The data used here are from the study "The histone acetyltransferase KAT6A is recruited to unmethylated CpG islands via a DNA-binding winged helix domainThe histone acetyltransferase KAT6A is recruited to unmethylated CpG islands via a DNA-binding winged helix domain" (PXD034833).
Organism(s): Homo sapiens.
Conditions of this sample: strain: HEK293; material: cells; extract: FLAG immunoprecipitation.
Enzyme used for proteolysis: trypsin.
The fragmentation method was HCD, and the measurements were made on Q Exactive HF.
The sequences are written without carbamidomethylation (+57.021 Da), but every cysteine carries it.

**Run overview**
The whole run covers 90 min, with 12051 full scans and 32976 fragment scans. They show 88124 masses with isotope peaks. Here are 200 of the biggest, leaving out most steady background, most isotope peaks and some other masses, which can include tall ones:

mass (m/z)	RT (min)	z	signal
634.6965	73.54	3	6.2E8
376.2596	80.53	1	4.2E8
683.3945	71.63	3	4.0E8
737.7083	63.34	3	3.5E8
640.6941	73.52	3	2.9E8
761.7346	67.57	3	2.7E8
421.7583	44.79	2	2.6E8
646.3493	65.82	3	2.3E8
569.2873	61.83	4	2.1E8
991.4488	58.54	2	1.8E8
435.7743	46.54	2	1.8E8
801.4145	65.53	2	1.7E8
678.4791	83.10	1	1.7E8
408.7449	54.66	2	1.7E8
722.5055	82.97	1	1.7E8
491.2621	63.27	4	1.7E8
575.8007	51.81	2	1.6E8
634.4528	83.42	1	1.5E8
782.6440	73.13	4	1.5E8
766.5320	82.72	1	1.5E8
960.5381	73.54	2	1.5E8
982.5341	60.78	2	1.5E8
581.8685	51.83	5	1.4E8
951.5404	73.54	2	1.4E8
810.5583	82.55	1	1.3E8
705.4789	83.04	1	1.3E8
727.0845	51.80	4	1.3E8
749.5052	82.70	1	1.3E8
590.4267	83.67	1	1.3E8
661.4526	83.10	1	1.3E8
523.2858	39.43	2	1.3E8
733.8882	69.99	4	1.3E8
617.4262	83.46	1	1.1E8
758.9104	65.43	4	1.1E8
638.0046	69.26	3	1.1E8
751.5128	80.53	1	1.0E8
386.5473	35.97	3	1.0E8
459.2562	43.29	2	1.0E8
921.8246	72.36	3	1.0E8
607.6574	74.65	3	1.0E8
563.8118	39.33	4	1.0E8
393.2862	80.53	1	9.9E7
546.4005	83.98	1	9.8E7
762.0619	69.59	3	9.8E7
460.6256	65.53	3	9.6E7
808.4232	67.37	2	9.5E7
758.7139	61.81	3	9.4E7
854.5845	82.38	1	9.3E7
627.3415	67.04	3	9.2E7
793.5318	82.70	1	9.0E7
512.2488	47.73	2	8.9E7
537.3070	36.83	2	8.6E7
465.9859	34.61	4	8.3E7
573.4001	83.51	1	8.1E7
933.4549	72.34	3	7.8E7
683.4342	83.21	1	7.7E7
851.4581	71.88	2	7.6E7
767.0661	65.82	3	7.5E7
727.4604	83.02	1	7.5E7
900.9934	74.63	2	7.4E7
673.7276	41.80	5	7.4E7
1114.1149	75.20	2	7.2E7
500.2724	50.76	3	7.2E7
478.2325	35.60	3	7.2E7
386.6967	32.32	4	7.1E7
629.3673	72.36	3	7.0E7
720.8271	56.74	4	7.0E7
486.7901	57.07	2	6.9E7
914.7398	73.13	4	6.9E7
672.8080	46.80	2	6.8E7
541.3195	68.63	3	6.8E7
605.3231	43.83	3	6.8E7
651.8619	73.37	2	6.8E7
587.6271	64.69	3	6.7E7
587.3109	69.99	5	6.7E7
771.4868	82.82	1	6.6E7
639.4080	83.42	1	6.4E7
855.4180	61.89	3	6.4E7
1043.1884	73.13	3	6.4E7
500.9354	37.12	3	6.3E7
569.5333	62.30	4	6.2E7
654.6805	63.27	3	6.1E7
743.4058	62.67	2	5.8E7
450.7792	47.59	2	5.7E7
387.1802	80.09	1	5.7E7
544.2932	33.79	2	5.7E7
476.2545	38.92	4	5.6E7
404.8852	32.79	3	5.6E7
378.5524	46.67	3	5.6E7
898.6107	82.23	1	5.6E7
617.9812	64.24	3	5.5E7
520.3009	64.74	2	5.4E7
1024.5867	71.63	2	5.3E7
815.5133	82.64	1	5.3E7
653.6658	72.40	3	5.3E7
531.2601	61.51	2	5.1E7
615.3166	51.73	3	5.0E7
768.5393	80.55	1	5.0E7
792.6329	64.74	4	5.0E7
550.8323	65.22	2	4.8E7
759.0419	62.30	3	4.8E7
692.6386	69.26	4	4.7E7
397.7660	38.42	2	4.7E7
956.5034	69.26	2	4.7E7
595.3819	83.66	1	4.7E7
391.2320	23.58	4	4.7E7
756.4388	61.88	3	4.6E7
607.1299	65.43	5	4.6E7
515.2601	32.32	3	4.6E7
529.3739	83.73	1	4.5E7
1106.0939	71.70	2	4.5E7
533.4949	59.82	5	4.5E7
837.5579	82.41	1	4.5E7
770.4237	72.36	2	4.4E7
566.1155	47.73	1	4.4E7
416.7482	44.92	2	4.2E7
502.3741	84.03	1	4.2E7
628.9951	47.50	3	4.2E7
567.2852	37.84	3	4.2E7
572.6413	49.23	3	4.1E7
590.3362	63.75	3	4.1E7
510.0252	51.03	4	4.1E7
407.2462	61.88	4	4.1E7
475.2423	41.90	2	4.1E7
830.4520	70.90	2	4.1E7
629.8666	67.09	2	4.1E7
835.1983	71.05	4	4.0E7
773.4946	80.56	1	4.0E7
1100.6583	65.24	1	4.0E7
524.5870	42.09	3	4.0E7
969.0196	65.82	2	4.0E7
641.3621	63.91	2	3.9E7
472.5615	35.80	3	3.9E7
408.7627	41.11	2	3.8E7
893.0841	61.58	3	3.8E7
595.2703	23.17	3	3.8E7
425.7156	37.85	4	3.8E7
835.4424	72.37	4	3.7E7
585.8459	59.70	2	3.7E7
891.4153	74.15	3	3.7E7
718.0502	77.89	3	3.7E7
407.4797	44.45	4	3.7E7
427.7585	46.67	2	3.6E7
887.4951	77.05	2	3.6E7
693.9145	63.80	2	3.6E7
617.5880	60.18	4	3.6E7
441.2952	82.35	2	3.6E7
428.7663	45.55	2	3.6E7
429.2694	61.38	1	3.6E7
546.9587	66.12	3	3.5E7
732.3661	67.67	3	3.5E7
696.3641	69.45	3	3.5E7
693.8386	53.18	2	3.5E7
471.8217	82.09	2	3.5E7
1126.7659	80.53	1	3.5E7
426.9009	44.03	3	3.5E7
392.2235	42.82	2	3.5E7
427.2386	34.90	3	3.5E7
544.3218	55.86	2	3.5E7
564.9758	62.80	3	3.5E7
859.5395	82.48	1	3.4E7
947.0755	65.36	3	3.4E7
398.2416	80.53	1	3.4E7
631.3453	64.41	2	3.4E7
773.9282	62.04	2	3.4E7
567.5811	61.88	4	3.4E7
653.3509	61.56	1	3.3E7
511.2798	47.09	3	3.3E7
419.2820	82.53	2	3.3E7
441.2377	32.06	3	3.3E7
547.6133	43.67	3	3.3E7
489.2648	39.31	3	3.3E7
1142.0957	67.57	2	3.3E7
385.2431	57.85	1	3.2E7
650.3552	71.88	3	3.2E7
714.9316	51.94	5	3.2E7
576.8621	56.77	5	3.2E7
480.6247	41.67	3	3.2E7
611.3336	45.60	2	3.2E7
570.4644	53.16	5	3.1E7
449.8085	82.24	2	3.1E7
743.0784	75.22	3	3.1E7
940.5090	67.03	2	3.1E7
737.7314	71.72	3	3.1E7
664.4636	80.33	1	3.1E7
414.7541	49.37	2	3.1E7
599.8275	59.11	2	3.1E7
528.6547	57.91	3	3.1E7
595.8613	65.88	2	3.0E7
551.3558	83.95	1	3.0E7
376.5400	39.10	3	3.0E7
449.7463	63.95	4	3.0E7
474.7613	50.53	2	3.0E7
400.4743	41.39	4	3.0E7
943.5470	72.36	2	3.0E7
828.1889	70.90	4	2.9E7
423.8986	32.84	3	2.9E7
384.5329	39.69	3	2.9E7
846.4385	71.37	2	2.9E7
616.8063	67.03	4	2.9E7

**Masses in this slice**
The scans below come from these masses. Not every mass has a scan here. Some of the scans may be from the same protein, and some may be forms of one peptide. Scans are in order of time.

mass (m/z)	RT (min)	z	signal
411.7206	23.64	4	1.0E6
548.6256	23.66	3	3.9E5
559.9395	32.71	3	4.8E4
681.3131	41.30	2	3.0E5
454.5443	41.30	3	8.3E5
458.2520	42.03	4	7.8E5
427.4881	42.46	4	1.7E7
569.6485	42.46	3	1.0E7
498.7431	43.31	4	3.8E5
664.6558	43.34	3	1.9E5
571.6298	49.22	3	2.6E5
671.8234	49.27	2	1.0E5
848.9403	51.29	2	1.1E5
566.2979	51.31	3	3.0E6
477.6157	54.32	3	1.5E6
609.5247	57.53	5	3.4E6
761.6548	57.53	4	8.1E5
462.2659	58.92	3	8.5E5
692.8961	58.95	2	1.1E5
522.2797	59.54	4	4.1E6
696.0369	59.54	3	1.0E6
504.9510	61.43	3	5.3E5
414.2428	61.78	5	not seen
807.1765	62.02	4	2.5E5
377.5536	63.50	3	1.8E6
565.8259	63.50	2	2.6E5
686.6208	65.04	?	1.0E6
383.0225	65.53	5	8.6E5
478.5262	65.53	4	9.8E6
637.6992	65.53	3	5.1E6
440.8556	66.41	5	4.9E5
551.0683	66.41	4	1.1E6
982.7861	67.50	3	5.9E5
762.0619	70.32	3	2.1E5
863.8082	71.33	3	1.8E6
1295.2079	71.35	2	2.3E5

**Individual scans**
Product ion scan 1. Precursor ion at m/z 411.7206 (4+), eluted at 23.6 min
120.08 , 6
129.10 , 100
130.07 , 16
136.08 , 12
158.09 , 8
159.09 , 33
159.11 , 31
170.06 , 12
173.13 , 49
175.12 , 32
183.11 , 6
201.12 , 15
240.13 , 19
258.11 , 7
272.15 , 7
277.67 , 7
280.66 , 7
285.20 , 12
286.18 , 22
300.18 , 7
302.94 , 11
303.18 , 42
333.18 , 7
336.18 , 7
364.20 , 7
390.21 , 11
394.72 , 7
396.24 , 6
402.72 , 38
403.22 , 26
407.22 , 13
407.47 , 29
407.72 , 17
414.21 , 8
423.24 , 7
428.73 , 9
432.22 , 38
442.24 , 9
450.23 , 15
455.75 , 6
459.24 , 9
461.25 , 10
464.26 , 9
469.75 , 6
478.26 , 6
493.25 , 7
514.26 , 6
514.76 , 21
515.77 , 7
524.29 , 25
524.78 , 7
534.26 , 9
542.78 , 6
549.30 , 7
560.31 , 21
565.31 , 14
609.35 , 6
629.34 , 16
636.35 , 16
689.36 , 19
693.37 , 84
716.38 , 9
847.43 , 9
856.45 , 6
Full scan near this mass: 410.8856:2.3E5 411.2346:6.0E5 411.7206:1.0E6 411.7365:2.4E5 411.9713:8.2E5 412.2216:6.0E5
Ion assignments:
- y1 +R, 175.12
- y2 +Q, 303.18
- y3 +E, 432.22
- y4 +K, 560.31
- y4++, 280.66
- y5 +E, 689.36
- y6++ +V, 394.72
- y7++ +E, 459.24
- b2 +RK, 285.20
- b4++ +QW, 300.18
- b5++ +Q, 364.20
- b6 +E, 856.45
- b6++, 428.73
- b7++ +V, 478.26
- b8++ +E, 542.78
- y1-NH3, 158.09
- y3-H2O, 414.21
- y4-NH3++, 272.15
- y5-H2O++, 336.18
- y7-H2O++, 450.23
- y8-H2O++, 514.26
- y8-NH3++, 514.76
- b3-NH3, 396.24
- b7-NH3++, 469.75
- p-H2O++++, 407.22
- p-NH3++++, 407.47
- imm W, 159.09
- p-NH3++++ M+1, 407.72
ID: RKQWQEVEKEQR - 98%
Protein: Calmodulin-regulated spectrin-associated protein 3 (CAMSAP3, Q9P1Y5)
Probable second peptide in the scan: SLGEKSPAASGAR/3 at m/z 410.89, with b2 201.12, y4 390.21, y5 461.25, y7 629.34, y8 716.38

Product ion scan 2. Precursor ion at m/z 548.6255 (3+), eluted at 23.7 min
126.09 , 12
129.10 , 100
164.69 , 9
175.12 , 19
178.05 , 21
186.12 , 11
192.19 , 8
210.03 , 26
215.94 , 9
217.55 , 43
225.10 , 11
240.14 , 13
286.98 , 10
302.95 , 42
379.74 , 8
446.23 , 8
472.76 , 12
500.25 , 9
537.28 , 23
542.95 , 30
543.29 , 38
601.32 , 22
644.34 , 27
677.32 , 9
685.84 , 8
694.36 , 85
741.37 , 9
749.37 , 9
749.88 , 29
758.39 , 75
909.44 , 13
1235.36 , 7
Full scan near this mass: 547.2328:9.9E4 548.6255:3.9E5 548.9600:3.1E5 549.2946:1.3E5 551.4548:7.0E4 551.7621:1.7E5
Ion assignments:
- y1 +R, 175.12
- y7++, 472.76
- y8++ +E, 537.28
- y9++ +Q, 601.32
- y10++ +W, 694.36
- y11++ +Q, 758.39
- y10-NH3++, 685.84
- y11-NH3++, 749.88
- b2-NH3, 240.14
- p-NH3+++, 542.95
- p-NH3+++ M+1, 543.29
ID: KQWQEVEKEQRR - 99%
Protein: Calmodulin-regulated spectrin-associated protein 3 (CAMSAP3, Q9P1Y5)

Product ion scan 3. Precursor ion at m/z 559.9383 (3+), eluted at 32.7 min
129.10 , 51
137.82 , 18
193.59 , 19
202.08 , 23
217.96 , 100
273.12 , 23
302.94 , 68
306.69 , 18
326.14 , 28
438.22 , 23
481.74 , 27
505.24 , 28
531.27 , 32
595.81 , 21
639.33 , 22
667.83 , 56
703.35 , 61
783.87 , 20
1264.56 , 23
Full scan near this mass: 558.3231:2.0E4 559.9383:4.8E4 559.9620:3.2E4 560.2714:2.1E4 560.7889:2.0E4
Ion assignments:
- y13++, 595.81
- y14++ +S, 639.33
- y15++ +G, 667.83
- y16++ +A, 703.35
- b3 +SGG, 202.08
- b4 +A, 273.12
- b5-H2O, 326.14
ID: SGGAAGSAGGPPGRPN[Deamidated]GGPR - 65% / anything else - 35%
Protein: Homeobox protein Hox-B4 (HOXB4, P17483), if the peptide is right

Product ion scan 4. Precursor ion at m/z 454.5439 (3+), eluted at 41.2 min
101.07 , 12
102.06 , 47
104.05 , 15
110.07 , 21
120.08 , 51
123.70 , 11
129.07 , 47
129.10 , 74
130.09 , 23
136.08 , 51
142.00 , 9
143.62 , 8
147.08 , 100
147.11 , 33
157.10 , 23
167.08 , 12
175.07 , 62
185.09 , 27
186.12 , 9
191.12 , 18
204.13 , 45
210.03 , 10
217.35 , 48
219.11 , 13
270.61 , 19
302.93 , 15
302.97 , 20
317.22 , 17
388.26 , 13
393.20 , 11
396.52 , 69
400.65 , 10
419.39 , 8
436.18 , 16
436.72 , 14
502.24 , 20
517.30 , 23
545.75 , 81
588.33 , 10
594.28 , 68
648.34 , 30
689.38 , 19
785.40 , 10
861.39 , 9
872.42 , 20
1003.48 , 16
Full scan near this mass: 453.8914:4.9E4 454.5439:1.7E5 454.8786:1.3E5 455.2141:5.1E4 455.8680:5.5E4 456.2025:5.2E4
Ion assignments:
- y1 +K, 147.11
- y2 +G, 204.13
- y3 +L, 317.22
- y4 +A, 388.26
- y5 +E, 517.30
- y6 +M, 648.34
- y7 +H, 785.40
- y7++, 393.20
- y8 +S, 872.42
- y8++, 436.72
- y9 +M, 1003.48
- y9++, 502.24
- y10++ +S, 545.75
- y11++ +P, 594.28
- y11+++, 396.52
- b2 +SS, 175.07
- y1-H2O, 129.10
- y1-NH3, 130.09
- y2-H2O, 186.12
- a2, 147.08
- internal-SP-CO, 157.10
- internal-SP-H2O, 167.08
- internal-SP, 185.09
- imm E, 102.06
- imm M, 104.05
- imm H, 110.07
ID: SSPSMSHMEALGK - 99%
Protein: Calmodulin-regulated spectrin-associated protein 3 (CAMSAP3, Q9P1Y5)

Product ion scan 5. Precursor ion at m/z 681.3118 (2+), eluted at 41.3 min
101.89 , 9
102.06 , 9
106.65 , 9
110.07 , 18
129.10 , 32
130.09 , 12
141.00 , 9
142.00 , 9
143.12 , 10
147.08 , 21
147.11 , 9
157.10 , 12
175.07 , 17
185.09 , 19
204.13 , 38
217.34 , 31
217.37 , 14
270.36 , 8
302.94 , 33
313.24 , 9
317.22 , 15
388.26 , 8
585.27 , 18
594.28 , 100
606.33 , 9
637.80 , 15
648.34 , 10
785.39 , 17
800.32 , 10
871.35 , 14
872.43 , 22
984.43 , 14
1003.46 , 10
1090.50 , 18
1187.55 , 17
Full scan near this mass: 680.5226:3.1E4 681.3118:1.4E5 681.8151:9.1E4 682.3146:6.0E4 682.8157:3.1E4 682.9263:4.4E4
The same neutral mass as scan 4, at another charge and at about the same time. Shared peaks include scan 4's y2, y3, y4, y6, y7, y8, y9 and y11++.
Ion assignments:
- y1 +K, 147.11
- y2 +G, 204.13
- y3 +L, 317.22
- y4 +A, 388.26
- y6 +ME, 648.34
- y7 +H, 785.39
- y8 +S, 872.43
- y9 +M, 1003.46
- y10 +S, 1090.50
- y11 +P, 1187.55
- y11++, 594.28
- y12++ +S, 637.80
- b2 +SS, 175.07
- y1-H2O, 129.10
- y1-NH3, 130.09
- y11-H2O++, 585.27
- a2, 147.08
- internal-SP-CO, 157.10
- internal-SP, 185.09
- imm E, 102.06
- imm H, 110.07
ID: SSPSMSHMEALGK - 99%
Protein: Calmodulin-regulated spectrin-associated protein 3 (CAMSAP3, Q9P1Y5)

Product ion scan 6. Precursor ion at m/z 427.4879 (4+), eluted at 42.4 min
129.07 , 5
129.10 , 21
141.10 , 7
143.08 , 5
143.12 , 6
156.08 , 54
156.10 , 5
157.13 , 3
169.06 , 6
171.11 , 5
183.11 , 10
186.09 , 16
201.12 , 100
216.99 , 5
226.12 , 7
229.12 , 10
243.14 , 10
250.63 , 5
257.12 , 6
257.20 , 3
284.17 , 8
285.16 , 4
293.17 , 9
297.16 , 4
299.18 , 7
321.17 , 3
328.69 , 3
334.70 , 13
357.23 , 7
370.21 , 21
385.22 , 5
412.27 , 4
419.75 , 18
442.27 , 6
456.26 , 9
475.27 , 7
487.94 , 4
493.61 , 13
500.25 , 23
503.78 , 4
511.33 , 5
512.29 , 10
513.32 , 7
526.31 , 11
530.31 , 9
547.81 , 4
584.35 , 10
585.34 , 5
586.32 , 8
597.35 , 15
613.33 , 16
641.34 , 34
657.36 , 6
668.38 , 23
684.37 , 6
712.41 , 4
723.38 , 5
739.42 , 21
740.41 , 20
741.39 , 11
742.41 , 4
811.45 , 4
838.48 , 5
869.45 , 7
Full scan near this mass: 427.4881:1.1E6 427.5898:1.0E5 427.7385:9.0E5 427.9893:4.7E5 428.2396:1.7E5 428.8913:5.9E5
Ion assignments:
- y1 +H, 156.08
- y2 +K, 284.17
- y3 +K, 412.27
- y4 +N, 526.31
- y5 +A, 597.35
- y5++, 299.18
- y6 +A, 668.38
- y6++, 334.70
- y7 +A, 739.42
- y7++, 370.21
- y8 +V, 838.48
- y8++, 419.75
- y10++ +GQ, 512.29
- y11++ +A, 547.81
- y14+++ +DRI, 493.61
- b2 +DL, 229.12
- b4 +DR, 500.25
- b4++, 250.63
- b5 +I, 613.33
- b6 +A, 684.37
- b7 +G, 741.39
- b8 +Q, 869.45
- y10-NH3++, 503.78
- b7-H2O, 723.38
- a2, 201.12
- internal-AG, 129.07
- internal-AA, 143.08
- internal-VA-CO, 143.12
- internal-VA, 171.11
- internal-GQ, 186.09
- internal-NK, 243.14
- internal-AGQ, 257.12
- internal-KK, 257.20
- internal-GQV, 285.16
- internal-LDR, 385.22
- internal-ANKK, 442.27
- internal-DRIA, 456.26
ID: DLDRIAGQVAAANKKH - 99%
Protein: Small ribosomal subunit protein eS19 (RPS19, P39019)

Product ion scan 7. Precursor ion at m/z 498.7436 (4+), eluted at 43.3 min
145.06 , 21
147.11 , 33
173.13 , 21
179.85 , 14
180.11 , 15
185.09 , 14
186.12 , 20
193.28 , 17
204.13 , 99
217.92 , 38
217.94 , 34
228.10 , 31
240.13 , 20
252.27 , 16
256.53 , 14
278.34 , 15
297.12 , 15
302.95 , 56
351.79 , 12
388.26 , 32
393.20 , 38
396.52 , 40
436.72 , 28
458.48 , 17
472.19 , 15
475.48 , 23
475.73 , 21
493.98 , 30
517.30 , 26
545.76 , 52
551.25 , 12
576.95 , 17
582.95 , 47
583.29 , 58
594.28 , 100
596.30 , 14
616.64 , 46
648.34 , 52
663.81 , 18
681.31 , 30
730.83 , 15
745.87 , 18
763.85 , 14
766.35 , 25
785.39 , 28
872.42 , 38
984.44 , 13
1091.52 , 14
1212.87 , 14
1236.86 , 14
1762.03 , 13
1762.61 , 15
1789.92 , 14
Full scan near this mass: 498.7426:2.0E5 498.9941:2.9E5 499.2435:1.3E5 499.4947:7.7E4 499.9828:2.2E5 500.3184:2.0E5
Compared with scan 4, the neutral mass is about 630.34 Da heavier. Shared peaks include that scan's y6, y7, y7++, y8, y8++, y10++, y11++ and y11+++.
Ion assignments:
- y1 +K, 147.11
- y2 +G, 204.13
- y4 +AL, 388.26
- y5 +E, 517.30
- y6 +M, 648.34
- y7 +H, 785.39
- y7++, 393.20
- y8 +S, 872.42
- y8++, 436.72
- y10++ +SM, 545.76
- y11++ +P, 594.28
- y11+++, 396.52
- y13++ +SS, 681.31
- y17+++, 582.95
- y18+++ +T, 616.64
- b2 +GS, 145.06
- y2-H2O, 186.12
- b3-H2O, 228.10
- b14-H2O++, 663.81
- internal-SP, 185.09
- y17+++ M+1, 583.29
ID: GSTGSLKSSPSMSHMEALGK - 99%
Protein: Calmodulin-regulated spectrin-associated protein 3 (CAMSAP3, Q9P1Y5)

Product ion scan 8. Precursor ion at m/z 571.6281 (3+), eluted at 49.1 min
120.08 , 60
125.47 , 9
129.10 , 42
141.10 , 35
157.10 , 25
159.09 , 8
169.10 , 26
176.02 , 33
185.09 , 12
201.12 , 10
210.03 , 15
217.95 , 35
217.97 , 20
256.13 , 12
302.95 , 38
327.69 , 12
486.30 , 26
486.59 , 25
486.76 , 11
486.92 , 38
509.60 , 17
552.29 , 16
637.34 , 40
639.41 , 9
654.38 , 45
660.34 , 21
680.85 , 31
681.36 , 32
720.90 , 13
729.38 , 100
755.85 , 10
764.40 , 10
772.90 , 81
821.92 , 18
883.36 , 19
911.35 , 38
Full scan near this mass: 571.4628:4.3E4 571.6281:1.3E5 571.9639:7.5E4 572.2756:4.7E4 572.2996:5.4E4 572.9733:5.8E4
Ion assignments:
- y10++, 552.29
- y12++ +GL, 637.34
- y13++ +S, 680.85
- y14++ +P, 729.38
- y14+++, 486.59
- y15++ +S, 772.90
- b2 +AP, 169.10
- b3 +S, 256.13
- a2, 141.10
- y14+++ M+1, 486.92
- y13++ M+1, 681.36
ID: APSPSGLM[Oxidation]SPSRLPGSR - 85% / anything else - 15%
Protein: Calmodulin-regulated spectrin-associated protein 3 (CAMSAP3, Q9P1Y5)

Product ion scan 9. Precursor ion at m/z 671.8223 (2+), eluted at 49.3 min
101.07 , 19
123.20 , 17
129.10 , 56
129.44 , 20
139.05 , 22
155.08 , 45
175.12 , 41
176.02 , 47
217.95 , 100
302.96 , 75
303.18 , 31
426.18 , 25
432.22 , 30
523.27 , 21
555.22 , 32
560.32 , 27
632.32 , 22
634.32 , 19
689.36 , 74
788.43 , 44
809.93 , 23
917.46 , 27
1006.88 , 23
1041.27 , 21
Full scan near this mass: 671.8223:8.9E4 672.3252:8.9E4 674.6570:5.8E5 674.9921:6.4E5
Compared with scan 1, this peptide measures about 301.22 Da lighter. Shared peaks include scan 1's y1, y2, y3, y4 and y5. Moved by the same mass: that scan's b6 to 555.22 (b4 here).
Ion assignments:
- y1 +R, 175.12
- y2 +Q, 303.18
- y3 +E, 432.22
- y4 +K, 560.32
- y5 +E, 689.36
- y6 +V, 788.43
- y7 +E, 917.46
- y8++ +Q, 523.27
- b3 +[Gln->pyro-Glu]-QWQ, 426.18
- b4 +E, 555.22
- imm Q, 101.07
ID: [Gln->pyro-Glu]-QWQEVEKEQR - 99%
Protein: Calmodulin-regulated spectrin-associated protein 3 (CAMSAP3, Q9P1Y5)

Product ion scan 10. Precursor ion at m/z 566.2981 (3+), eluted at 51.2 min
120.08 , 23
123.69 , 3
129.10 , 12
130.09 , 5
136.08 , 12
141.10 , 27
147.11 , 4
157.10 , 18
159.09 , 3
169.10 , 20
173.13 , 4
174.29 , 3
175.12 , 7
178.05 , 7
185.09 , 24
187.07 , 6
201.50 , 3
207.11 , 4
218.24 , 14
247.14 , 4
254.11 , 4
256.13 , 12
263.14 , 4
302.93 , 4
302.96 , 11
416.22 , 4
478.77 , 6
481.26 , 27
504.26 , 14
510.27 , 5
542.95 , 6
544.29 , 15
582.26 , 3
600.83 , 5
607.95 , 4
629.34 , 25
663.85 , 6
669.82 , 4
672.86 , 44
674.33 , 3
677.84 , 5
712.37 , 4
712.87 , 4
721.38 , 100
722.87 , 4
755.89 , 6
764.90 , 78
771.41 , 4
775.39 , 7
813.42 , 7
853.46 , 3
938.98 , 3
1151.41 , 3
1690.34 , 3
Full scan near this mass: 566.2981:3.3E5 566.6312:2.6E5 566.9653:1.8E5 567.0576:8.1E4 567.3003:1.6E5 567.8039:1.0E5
Compared with scan 8, this peptide measures about 15.99 Da lighter. Recurring here: that scan's b2 and b3. Moved by the same mass, divided by the ion's charge: that scan's y10++ to 544.29, y12++ to 629.34, y13++ to 672.86, y14++ to 721.38, y14+++ to 481.26.
Ion assignments:
- y1 +R, 175.12
- y4 +PGS, 416.22
- y9++, 478.77
- y10++ +M, 544.29
- y11++ +L, 600.83
- y12++ +G, 629.34
- y13++ +S, 672.86
- y14++ +P, 721.38
- y14+++, 481.26
- y15++ +S, 764.90
- y15+++, 510.27
- y16++ +P, 813.42
- b2 +AP, 169.10
- b3 +S, 256.13
- y13-H2O++, 663.85
- y14-H2O++, 712.37
- y14-NH3++, 712.87
- a2, 141.10
- internal-PS-CO, 157.10
- internal-PS, 185.09
ID: APSPSGLMSPSRLPGSR - 99%
Protein: Calmodulin-regulated spectrin-associated protein 3 (CAMSAP3, Q9P1Y5)

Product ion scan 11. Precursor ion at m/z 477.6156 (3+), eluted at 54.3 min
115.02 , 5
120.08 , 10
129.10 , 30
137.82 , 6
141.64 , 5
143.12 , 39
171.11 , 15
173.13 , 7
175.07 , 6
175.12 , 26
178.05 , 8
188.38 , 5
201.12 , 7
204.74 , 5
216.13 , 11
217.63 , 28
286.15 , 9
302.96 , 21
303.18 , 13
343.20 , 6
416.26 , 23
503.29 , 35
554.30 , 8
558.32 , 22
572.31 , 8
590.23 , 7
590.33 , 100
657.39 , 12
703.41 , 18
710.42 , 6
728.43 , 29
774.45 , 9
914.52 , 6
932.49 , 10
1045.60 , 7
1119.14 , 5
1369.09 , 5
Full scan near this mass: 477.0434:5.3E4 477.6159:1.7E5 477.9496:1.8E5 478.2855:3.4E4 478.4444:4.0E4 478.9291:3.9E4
Ion assignments:
- y1 +R, 175.12
- y2 +Q, 303.18
- y3 +L, 416.26
- y4 +S, 503.29
- y5 +S, 590.33
- y6 +L, 703.41
- y7 +A, 774.45
- y10 +LSA, 1045.60
- b2 +AV, 171.11
- b7, 657.39
- b8 +A, 728.43
- y2-NH3, 286.15
- y5-H2O, 572.31
- b8-H2O, 710.42
- a2, 143.12
- internal-LS-CO, 173.13
- internal-SS, 175.07
- internal-LS, 201.12
- internal-SK, 216.13
- internal-LSAA, 343.20
ID: AVSKLSAALSSLQR - 99%
Protein: Calmodulin-regulated spectrin-associated protein 3 (CAMSAP3, Q9P1Y5)

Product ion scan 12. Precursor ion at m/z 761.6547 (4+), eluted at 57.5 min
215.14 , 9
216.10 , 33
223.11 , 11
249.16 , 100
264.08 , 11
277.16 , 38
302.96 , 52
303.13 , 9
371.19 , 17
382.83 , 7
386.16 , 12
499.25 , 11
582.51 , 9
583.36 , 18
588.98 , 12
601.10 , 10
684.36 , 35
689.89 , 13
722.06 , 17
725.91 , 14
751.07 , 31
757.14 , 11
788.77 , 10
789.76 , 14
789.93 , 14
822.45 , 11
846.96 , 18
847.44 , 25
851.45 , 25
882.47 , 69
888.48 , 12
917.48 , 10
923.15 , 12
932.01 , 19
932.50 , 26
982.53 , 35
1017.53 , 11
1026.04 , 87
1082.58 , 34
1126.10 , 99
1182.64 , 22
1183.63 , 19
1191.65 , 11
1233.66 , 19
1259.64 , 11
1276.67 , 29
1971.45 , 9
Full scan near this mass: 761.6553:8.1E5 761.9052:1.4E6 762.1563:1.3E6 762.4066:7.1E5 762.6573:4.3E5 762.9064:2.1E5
Ion assignments:
- y12++, 689.89
- y14++ +EA, 789.93
- y15++ +N, 846.96
- y16++ +A, 882.47
- y17++ +V, 932.01
- y18++ +T, 982.53
- y19++ +S, 1026.04
- y19+++, 684.36
- y20++ +L, 1082.58
- y20+++, 722.06
- y21++ +S, 1126.10
- y21+++, 751.07
- y22++ +L, 1182.64
- y22+++, 788.77
- y23+++ +T, 822.45
- y24++ +S, 1276.67
- y24+++, 851.45
- y26+++ +SQ, 923.15
- b2 +IY, 277.16
- y19-NH3++, 1017.53
- a2, 249.16
- internal-TL, 215.14
- internal-SQ, 216.10
- internal-SQS, 303.13
- internal-ANEA, 386.16
ID: IYSQSTLSLSTVANEAHNNLGVKRPTSR - 90%
Protein: Calmodulin-regulated spectrin-associated protein 3 (CAMSAP3, Q9P1Y5)

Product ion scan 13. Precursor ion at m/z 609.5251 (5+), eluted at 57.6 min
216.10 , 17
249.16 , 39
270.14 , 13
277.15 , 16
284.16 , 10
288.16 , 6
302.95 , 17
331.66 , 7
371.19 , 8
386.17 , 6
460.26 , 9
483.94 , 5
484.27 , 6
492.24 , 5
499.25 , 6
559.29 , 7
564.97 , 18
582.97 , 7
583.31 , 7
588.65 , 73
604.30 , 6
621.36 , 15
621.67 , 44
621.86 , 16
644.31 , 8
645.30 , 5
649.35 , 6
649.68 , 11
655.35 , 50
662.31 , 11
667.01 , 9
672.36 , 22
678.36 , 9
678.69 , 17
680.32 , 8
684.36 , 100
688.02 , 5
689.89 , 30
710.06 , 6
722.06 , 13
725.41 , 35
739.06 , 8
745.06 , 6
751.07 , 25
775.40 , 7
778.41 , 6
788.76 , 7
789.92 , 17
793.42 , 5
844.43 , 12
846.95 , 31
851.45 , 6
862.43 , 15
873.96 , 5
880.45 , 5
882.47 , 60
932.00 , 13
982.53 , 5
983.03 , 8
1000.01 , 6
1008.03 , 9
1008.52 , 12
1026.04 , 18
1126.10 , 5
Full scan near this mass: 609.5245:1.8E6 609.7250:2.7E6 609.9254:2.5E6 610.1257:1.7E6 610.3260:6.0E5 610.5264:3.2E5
The same neutral mass as scan 12, at another charge and at about the same time. Recurring here: scan 12's y18++, y19++, y19+++, y20+++, y21++, y21+++, y22+++ and y24+++.
Ion assignments:
- y4, 460.26
- y11++, 621.36
- y12++ +H, 689.89
- y13++ +A, 725.41
- y13+++, 483.94
- y14++ +E, 789.92
- y15++ +N, 846.95
- y15+++, 564.97
- y16++ +A, 882.47
- y16+++, 588.65
- y17++ +V, 932.00
- y17+++, 621.67
- y18++ +T, 982.53
- y18+++, 655.35
- y19++ +S, 1026.04
- y19+++, 684.36
- y20+++ +L, 722.06
- y21++ +S, 1126.10
- y21+++, 751.07
- y22+++ +L, 788.76
- y24+++ +ST, 851.45
- b2 +IY, 277.15
- b4 +SQ, 492.24
- b6 +ST, 680.32
- b7 +L, 793.42
- b8 +S, 880.45
- y16-NH3++, 873.96
- b6-H2O, 662.31
- b7-H2O, 775.40
- b8-H2O, 862.43
- a2, 249.16
- internal-SQ, 216.10
- internal-SLS-H2O, 270.14
- internal-SLS, 288.16
- internal-ANEA, 386.17
- y13+++ M+1, 484.27
- y11++ M+1, 621.86
- y18++ M+1, 983.03
ID: IYSQSTLSLSTVANEAHNNLGVKRPTSR - 99%
Protein: Calmodulin-regulated spectrin-associated protein 3 (CAMSAP3, Q9P1Y5)

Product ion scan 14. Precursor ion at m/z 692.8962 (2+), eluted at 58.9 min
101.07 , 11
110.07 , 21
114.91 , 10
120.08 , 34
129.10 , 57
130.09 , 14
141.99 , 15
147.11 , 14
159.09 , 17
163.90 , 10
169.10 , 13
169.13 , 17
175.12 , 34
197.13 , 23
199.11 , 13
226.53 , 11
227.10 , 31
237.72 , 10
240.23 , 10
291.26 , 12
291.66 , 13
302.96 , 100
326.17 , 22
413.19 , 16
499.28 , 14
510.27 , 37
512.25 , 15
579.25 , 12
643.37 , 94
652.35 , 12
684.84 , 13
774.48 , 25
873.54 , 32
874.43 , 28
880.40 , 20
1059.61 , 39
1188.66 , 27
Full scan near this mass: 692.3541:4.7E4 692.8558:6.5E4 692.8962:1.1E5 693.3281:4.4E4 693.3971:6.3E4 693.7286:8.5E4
Ion assignments:
- y1 +K, 147.11
- y7, 774.48
- y8 +V, 873.54
- y9 +W, 1059.61
- y10 +E, 1188.66
- y11++ +P, 643.37
- b2 +VP, 197.13
- b3 +E, 326.17
- b4 +W, 512.25
- y1-H2O, 129.10
- y1-NH3, 130.09
- a2, 169.13
- imm W, 159.09
ID: VPEWVDTVKLAK - 99%
Protein: Small ribosomal subunit protein eS19 (RPS19, P39019)

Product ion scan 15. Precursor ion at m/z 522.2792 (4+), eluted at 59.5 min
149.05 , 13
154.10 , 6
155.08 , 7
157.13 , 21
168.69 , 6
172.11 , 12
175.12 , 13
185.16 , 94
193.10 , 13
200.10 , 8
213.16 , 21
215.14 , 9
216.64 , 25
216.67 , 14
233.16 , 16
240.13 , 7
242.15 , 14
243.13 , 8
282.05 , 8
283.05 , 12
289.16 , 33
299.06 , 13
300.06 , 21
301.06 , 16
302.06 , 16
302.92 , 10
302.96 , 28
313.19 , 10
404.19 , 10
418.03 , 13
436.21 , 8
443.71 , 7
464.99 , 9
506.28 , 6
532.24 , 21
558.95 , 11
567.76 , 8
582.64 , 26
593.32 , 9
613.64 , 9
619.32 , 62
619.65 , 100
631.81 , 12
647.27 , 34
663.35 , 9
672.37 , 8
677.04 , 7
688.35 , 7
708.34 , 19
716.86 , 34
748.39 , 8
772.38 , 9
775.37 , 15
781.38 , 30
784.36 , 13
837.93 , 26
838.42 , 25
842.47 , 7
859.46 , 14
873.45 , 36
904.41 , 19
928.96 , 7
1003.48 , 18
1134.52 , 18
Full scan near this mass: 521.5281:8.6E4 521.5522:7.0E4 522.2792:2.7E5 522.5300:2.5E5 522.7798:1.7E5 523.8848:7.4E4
Ion assignments:
- y1 +R, 175.12
- y3 +GG, 289.16
- y4 +D, 404.19
- y5 +Q, 532.24
- y6 +D, 647.27
- y7 +K, 775.37
- y8 +E, 904.41
- y9 +V, 1003.48
- y10 +M, 1134.52
- y10++, 567.76
- y11++ +K, 631.81
- y12++ +L, 688.35
- y13++ +G, 716.86
- y14++ +E, 781.38
- y15++ +L, 837.93
- y15+++, 558.95
- y16++ +A, 873.45
- y16+++, 582.64
- b2 +VL, 213.16
- y13-NH3++, 708.34
- y14-H2O++, 772.38
- y17-NH3++, 928.96
- a2, 185.16
- internal-QA-CO, 172.11
- internal-QA, 200.10
- internal-LE-CO, 215.14
- internal-LQ, 242.15
- internal-LE, 243.13
- internal-LQA, 313.19
ID: VLQALEGLKMVEKDQDGGR - 99%
Protein: Small ribosomal subunit protein eS19 (RPS19, P39019)

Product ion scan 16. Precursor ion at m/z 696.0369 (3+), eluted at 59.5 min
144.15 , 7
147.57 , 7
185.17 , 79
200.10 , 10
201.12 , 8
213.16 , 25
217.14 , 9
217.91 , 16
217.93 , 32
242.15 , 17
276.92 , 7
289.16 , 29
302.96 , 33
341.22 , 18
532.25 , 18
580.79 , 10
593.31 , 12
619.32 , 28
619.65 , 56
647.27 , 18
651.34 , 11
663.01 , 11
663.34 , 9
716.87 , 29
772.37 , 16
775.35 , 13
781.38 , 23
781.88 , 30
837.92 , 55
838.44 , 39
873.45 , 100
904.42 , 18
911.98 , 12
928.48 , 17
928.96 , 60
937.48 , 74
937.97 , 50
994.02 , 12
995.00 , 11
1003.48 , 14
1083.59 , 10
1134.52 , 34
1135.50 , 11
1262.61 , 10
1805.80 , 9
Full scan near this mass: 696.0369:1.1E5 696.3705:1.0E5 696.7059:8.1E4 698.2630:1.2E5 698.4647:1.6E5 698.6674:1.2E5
Same neutral mass as scan 15, in a different charge state and at about the same time. Recurring here: that scan's y6, y8, y9, y10, y13++, y14++, y15++ and y16++.
Ion assignments:
- y3 +GGR, 289.16
- y5 +QD, 532.25
- y6 +D, 647.27
- y8 +EK, 904.42
- y9 +V, 1003.48
- y10 +M, 1134.52
- y11 +K, 1262.61
- y13++ +GL, 716.87
- y14++ +E, 781.38
- y15++ +L, 837.92
- y16++ +A, 873.45
- y17++ +Q, 937.48
- y18++ +L, 994.02
- y18+++, 663.01
- b2 +VL, 213.16
- b3 +Q, 341.22
- y14-H2O++, 772.37
- y17-H2O++, 928.48
- y17-NH3++, 928.96
- a2, 185.17
- internal-QA, 200.10
- internal-LQ, 242.15
- y14++ M+1, 781.88
ID: VLQALEGLKMVEKDQDGGR - 99%
Protein: Small ribosomal subunit protein eS19 (RPS19, P39019)

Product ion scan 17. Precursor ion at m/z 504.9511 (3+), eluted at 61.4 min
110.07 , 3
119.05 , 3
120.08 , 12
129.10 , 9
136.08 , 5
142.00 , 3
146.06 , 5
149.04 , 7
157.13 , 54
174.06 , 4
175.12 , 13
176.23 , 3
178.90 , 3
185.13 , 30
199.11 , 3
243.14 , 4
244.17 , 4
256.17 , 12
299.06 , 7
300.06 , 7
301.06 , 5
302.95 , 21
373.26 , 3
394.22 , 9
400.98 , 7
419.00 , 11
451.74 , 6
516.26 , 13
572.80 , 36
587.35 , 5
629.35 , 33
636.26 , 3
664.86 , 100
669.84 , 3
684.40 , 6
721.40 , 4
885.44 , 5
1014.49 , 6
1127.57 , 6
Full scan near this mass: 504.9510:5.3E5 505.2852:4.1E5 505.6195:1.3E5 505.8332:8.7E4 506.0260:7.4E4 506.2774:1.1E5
Ion assignments:
- y1 +R, 175.12
- y6++, 394.22
- y7++ +D, 451.74
- y8++ +E, 516.26
- y9++ +L, 572.80
- y10++ +L, 629.35
- y11++ +A, 664.86
- y12++ +L, 721.40
- b2 +AL, 185.13
- b3 +A, 256.17
- y7-NH3, 885.44
- y8-NH3, 1014.49
- y9-NH3, 1127.57
- a2, 157.13
- internal-LE, 243.14
ID: ALALLEDEERVVR - 99%
Protein: Extended synaptotagmin-2 (ESYT2, A0FGR8)

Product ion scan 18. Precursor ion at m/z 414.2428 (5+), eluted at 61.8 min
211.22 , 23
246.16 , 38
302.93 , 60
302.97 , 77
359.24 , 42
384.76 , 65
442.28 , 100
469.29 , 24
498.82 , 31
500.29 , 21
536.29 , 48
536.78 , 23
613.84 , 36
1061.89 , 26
Ion assignments:
- y6++, 384.76
- y7++ +D, 442.28
- y8++ +L, 498.82
- y10++ +DD, 613.84
- b4, 469.29
- b9++, 536.29
ID: RAQLKLMDDLDKVLRPR - 90%
Protein: Calmodulin-regulated spectrin-associated protein 3 (CAMSAP3, Q9P1Y5)

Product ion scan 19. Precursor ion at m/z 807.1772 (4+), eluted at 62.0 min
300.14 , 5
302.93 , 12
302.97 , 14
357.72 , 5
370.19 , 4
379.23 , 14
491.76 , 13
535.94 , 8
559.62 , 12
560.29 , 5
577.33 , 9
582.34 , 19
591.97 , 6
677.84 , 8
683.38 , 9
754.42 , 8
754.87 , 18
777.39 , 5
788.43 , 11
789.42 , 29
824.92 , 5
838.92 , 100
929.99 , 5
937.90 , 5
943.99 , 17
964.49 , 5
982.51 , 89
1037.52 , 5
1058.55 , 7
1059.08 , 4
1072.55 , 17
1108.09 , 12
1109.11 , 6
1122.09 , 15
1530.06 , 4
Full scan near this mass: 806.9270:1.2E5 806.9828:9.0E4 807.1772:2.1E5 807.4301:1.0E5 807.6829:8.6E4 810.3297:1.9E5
Ion assignments:
- y6, 582.34
- y7 +T, 683.38
- y8 +A, 754.42
- y10 +PM, 982.51
- y10++, 491.76
- b12++, 677.84
- b14++ +PG, 754.87
- b15+++ +P, 535.94
- b16++ +A, 838.92
- b16+++, 559.62
- b17+++ +P, 591.97
- b18++ +L, 943.99
- b21++ +VSA, 1072.55
- b22++ +V, 1122.09
- internal-PMA, 300.14
- internal-PAPL, 379.23
ID: REEAARLAQEEAPGPAPLVSAVPMATPAPAAR as its M+1 isotope - 90%
Protein: Calmodulin-regulated spectrin-associated protein 3 (CAMSAP3, Q9P1Y5)

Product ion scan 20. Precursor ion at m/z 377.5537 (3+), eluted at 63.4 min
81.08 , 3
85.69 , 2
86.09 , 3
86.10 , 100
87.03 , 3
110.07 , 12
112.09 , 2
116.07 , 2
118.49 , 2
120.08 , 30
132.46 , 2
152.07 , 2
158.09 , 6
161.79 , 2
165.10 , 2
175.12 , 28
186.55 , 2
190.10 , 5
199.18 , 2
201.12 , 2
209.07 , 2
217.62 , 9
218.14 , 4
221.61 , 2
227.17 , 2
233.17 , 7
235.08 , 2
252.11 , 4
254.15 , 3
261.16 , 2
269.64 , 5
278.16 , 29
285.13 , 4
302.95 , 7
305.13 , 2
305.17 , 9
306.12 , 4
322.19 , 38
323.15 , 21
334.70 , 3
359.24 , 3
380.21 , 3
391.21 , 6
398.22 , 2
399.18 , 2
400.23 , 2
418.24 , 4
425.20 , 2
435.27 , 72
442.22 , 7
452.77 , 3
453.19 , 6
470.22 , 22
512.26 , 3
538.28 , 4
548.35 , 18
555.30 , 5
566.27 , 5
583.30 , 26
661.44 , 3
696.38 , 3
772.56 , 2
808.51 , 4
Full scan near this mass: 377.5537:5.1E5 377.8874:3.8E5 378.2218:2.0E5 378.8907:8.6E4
Ion assignments:
- y1 +R, 175.12
- y2 +F, 322.19
- y3 +L, 435.27
- y3++, 218.14
- y4 +I, 548.35
- y5 +L, 661.44
- y6 +F, 808.51
- b3 +ANH, 323.15
- b4 +F, 470.22
- b5 +L, 583.30
- b6 +I, 696.38
- y2-NH3, 305.17
- y3-NH3, 418.24
- b3-NH3, 306.12
- b4-NH3, 453.19
- b5-NH3, 566.27
- a2, 158.09
- a4, 442.22
- a5, 555.30
- internal-LI-CO, 199.18
- internal-LI, 227.17
- internal-FL-CO, 233.17
- internal-NH, 252.11
- internal-FL, 261.16
- internal-HF, 285.13
- internal-HFL, 398.22
- internal-NHF, 399.18
- internal-NHFL, 512.26
- imm L/I, 86.10
- imm H, 110.07
- imm R-NH3, 112.09
- imm F, 120.08
ID: ANHFLILFR - 99%
Protein: Calmodulin-regulated spectrin-associated protein 3 (CAMSAP3, Q9P1Y5)

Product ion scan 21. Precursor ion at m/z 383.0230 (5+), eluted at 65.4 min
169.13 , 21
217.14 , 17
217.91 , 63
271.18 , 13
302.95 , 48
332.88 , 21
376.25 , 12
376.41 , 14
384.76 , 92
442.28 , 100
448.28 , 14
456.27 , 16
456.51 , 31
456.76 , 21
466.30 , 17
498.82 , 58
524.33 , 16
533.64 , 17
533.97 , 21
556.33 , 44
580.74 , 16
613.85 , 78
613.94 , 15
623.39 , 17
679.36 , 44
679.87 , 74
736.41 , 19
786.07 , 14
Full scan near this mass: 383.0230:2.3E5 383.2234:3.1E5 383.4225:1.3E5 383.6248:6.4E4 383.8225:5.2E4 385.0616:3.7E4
Compared with scan 18, the neutral mass is about 156.10 Da lighter. The peaks in common include that scan's y6++, y7++, y8++ and y10++.
Ion assignments:
- y4++, 271.18
- y6++ +KV, 384.76
- y7++ +D, 442.28
- y8++ +L, 498.82
- y8+++, 332.88
- y9++ +D, 556.33
- y10++ +D, 613.85
- y11++ +M, 679.36
- y13+++ +KL, 533.64
- y4-NH3, 524.33
- y6-NH3++, 376.25
- y13+++ M+1, 533.97
ID: AQLKLMDDLDKVLRPR - 99%
Protein: Calmodulin-regulated spectrin-associated protein 3 (CAMSAP3, Q9P1Y5)

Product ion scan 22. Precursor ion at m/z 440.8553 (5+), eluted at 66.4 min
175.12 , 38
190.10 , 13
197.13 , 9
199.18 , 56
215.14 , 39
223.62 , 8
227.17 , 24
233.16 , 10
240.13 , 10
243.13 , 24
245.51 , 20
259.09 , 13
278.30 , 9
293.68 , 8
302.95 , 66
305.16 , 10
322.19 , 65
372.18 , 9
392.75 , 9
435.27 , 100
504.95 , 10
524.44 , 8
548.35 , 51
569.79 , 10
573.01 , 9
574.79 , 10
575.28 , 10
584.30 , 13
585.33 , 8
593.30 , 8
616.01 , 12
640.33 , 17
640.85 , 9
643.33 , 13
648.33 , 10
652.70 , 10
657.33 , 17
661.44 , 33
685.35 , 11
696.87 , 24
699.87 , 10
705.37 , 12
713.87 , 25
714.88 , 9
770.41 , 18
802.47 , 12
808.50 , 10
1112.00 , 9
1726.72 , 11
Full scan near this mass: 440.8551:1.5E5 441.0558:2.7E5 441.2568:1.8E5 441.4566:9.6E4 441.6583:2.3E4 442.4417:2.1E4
Compared with scan 20, the neutral mass is about 1069.60 Da heavier. Shared peaks include that scan's y1, y2, y3, y4, y5 and y6.
Ion assignments:
- y1 +R, 175.12
- y2 +F, 322.19
- y3 +L, 435.27
- y4 +I, 548.35
- y5 +L, 661.44
- y6 +F, 808.50
- b2 +IL, 227.17
- b12++, 696.87
- b13++ +F, 770.41
- y2-NH3, 305.16
- a2, 199.18
- internal-LE-CO, 215.14
- internal-LE, 243.13
- internal-EE, 259.09
- internal-LEE, 372.18
ID: ILEEIEKSKANHFLILFR - 90%
Protein: Calmodulin-regulated spectrin-associated protein 3 (CAMSAP3, Q9P1Y5)

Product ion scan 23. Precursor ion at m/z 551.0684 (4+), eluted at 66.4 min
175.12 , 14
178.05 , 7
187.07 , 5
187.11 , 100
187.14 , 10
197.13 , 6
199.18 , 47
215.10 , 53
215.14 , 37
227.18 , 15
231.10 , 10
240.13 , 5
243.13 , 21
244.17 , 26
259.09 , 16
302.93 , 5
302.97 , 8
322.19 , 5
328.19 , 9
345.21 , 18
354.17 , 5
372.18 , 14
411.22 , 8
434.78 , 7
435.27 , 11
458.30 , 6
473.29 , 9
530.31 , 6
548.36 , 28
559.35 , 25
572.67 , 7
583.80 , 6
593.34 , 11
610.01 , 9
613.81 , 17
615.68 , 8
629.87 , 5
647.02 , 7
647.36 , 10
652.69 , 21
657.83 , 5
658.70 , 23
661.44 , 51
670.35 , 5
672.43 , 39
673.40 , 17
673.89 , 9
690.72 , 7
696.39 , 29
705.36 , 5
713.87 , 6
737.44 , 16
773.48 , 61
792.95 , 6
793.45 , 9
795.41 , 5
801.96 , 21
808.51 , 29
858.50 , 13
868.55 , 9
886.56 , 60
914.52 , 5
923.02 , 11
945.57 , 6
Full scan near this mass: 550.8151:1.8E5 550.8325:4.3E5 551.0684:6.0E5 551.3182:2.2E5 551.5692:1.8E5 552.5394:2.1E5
Ion assignments:
- y1 +R, 175.12
- y2 +F, 322.19
- y3 +L, 435.27
- y4 +I, 548.36
- y5 +L, 661.44
- y6 +F, 808.51
- y7 +H, 945.57
- y7++, 473.29
- y8++ +N, 530.31
- y10++ +KA, 629.87
- y11++ +S, 673.40
- y12++ +K, 737.44
- y13++ +E, 801.96
- y14++ +I, 858.50
- y14+++, 572.67
- y15++ +E, 923.02
- y15+++, 615.68
- y16+++ +E, 658.70
- y17+++ +L, 696.39
- b2 +IL, 227.18
- y13-H2O++, 792.95
- y13-NH3++, 793.45
- y15-NH3++, 914.52
- a2, 199.18
- internal-LEE-H2O, 354.17
- internal-LEE, 372.18
ID: ILEEIEKSKANHFLILFR as its M+1 isotope - 99%
Protein: Calmodulin-regulated spectrin-associated protein 3 (CAMSAP3, Q9P1Y5)

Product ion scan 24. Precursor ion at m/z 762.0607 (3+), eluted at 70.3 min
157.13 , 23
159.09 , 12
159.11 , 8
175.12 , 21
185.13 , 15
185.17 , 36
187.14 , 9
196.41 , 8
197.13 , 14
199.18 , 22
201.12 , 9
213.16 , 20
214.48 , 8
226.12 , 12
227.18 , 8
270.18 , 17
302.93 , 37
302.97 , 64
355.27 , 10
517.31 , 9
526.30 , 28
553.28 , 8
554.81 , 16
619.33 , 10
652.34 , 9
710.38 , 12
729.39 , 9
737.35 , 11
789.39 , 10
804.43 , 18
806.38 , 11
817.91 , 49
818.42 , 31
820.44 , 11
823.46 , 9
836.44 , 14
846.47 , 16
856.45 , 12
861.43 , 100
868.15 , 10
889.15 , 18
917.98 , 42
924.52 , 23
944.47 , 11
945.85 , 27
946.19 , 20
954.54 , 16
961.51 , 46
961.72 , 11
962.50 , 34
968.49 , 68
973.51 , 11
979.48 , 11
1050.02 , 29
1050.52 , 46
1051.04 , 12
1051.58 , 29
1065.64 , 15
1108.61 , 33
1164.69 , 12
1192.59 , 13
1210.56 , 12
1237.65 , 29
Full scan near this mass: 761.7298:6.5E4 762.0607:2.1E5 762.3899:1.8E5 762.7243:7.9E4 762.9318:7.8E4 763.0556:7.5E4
Ion assignments:
- y1 +R, 175.12
- y14++, 789.39
- y15++ +G, 817.91
- y16++ +S, 861.43
- y17++ +L, 917.98
- y18++ +T, 968.49
- y19++ +Y, 1050.02
- b2 +AL, 185.13
- a2, 157.13
- y19++ M+1, 1050.52
ID: ALYTLSGETEELSRLAGYGPR as its M+1 isotope - 90%
Protein: Calmodulin-regulated spectrin-associated protein 3 (CAMSAP3, Q9P1Y5)

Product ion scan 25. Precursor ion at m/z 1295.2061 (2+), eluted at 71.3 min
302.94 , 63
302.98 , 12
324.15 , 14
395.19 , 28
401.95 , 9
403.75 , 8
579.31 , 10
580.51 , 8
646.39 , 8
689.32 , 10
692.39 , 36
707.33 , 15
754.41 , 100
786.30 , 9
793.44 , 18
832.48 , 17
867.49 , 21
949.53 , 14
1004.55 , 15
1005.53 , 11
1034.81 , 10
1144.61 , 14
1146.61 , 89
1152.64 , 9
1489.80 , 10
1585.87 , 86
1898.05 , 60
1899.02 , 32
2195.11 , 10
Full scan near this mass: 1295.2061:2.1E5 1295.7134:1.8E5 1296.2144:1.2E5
Ion assignments:
- y8, 754.41
- y9 +I, 867.49
- y11 +WV, 1152.64
- y16, 1585.87
- y16++, 793.44
- y20, 1898.05
- y20++, 949.53
- y23 +PEA, 2195.11
- y24++ +P, 1146.61
- b7, 692.39
- b11, 1004.55
- internal-PPE, 324.15
- internal-APPE, 395.19
ID: LLAPPEAPGSAPPPAAWVIPGPTTGPK - 90%
Protein: Calmodulin-regulated spectrin-associated protein 3 (CAMSAP3, Q9P1Y5)

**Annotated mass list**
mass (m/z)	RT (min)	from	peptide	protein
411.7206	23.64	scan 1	RKQWQEVEKEQR	CAMSAP3
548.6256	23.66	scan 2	KQWQEVEKEQRR	CAMSAP3
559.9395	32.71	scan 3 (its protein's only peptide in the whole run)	SGGAAGSAGGPPGRPN[Deamidated]GGPR (uncertain)	HOXB4, if the peptide is right (rests on one peptide)
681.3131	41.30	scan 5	SSPSMSHMEALGK	CAMSAP3
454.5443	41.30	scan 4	SSPSMSHMEALGK	CAMSAP3
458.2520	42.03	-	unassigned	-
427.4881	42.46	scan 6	DLDRIAGQVAAANKKH	RPS19
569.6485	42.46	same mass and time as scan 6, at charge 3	DLDRIAGQVAAANKKH	RPS19
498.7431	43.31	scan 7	GSTGSLKSSPSMSHMEALGK	CAMSAP3
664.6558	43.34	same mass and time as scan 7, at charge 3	GSTGSLKSSPSMSHMEALGK	CAMSAP3
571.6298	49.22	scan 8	APSPSGLM[Oxidation]SPSRLPGSR	CAMSAP3
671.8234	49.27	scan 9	[Gln->pyro-Glu]-QWQEVEKEQR	CAMSAP3
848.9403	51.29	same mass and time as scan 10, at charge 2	APSPSGLMSPSRLPGSR	CAMSAP3
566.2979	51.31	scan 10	APSPSGLMSPSRLPGSR	CAMSAP3
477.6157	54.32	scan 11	AVSKLSAALSSLQR	CAMSAP3
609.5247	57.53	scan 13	IYSQSTLSLSTVANEAHNNLGVKRPTSR	CAMSAP3
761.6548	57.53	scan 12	IYSQSTLSLSTVANEAHNNLGVKRPTSR	CAMSAP3
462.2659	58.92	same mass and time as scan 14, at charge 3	VPEWVDTVKLAK	RPS19
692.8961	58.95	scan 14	VPEWVDTVKLAK	RPS19
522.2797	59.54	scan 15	VLQALEGLKMVEKDQDGGR	RPS19
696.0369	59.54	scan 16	VLQALEGLKMVEKDQDGGR	RPS19
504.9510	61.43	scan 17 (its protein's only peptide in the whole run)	ALALLEDEERVVR	ESYT2 (rests on one peptide)
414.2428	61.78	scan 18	RAQLKLMDDLDKVLRPR	CAMSAP3
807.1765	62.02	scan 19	REEAARLAQEEAPGPAPLVSAVPMATPAPAAR as its M+1 isotope	CAMSAP3
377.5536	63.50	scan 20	ANHFLILFR	CAMSAP3
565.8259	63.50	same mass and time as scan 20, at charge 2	ANHFLILFR	CAMSAP3
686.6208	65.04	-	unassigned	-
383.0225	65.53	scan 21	AQLKLMDDLDKVLRPR	CAMSAP3
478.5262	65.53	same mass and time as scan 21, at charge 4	AQLKLMDDLDKVLRPR	CAMSAP3
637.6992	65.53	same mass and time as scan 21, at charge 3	AQLKLMDDLDKVLRPR	CAMSAP3
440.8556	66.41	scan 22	ILEEIEKSKANHFLILFR	CAMSAP3
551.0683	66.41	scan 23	ILEEIEKSKANHFLILFR as its M+1 isotope	CAMSAP3
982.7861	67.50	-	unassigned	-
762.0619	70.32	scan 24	ALYTLSGETEELSRLAGYGPR as its M+1 isotope	CAMSAP3
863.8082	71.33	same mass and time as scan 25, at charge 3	LLAPPEAPGSAPPPAAWVIPGPTTGPK	CAMSAP3
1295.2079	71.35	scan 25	LLAPPEAPGSAPPPAAWVIPGPTTGPK	CAMSAP3

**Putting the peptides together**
- Scans 1, 2, 4, 5, 7, 8, 9, 10, 11, 12, 13, 18, 19, 20, 21, 22, 23, 24 and 25: 15 peptides of Calmodulin-regulated spectrin-associated protein 3 (CAMSAP3, Q9P1Y5). These scans cover residues 372-391, 702-715, 727-753, 920-963, 985-1001, 1044-1088, 1146-1163 and 1171-1191 of its 1249 residues.
- Scans 6, 14, 15 and 16: 3 peptides of Small ribosomal subunit protein eS19 (RPS19, P39019). These scans cover residues 30-41, 103-121 and 130-145 of its 145 residues.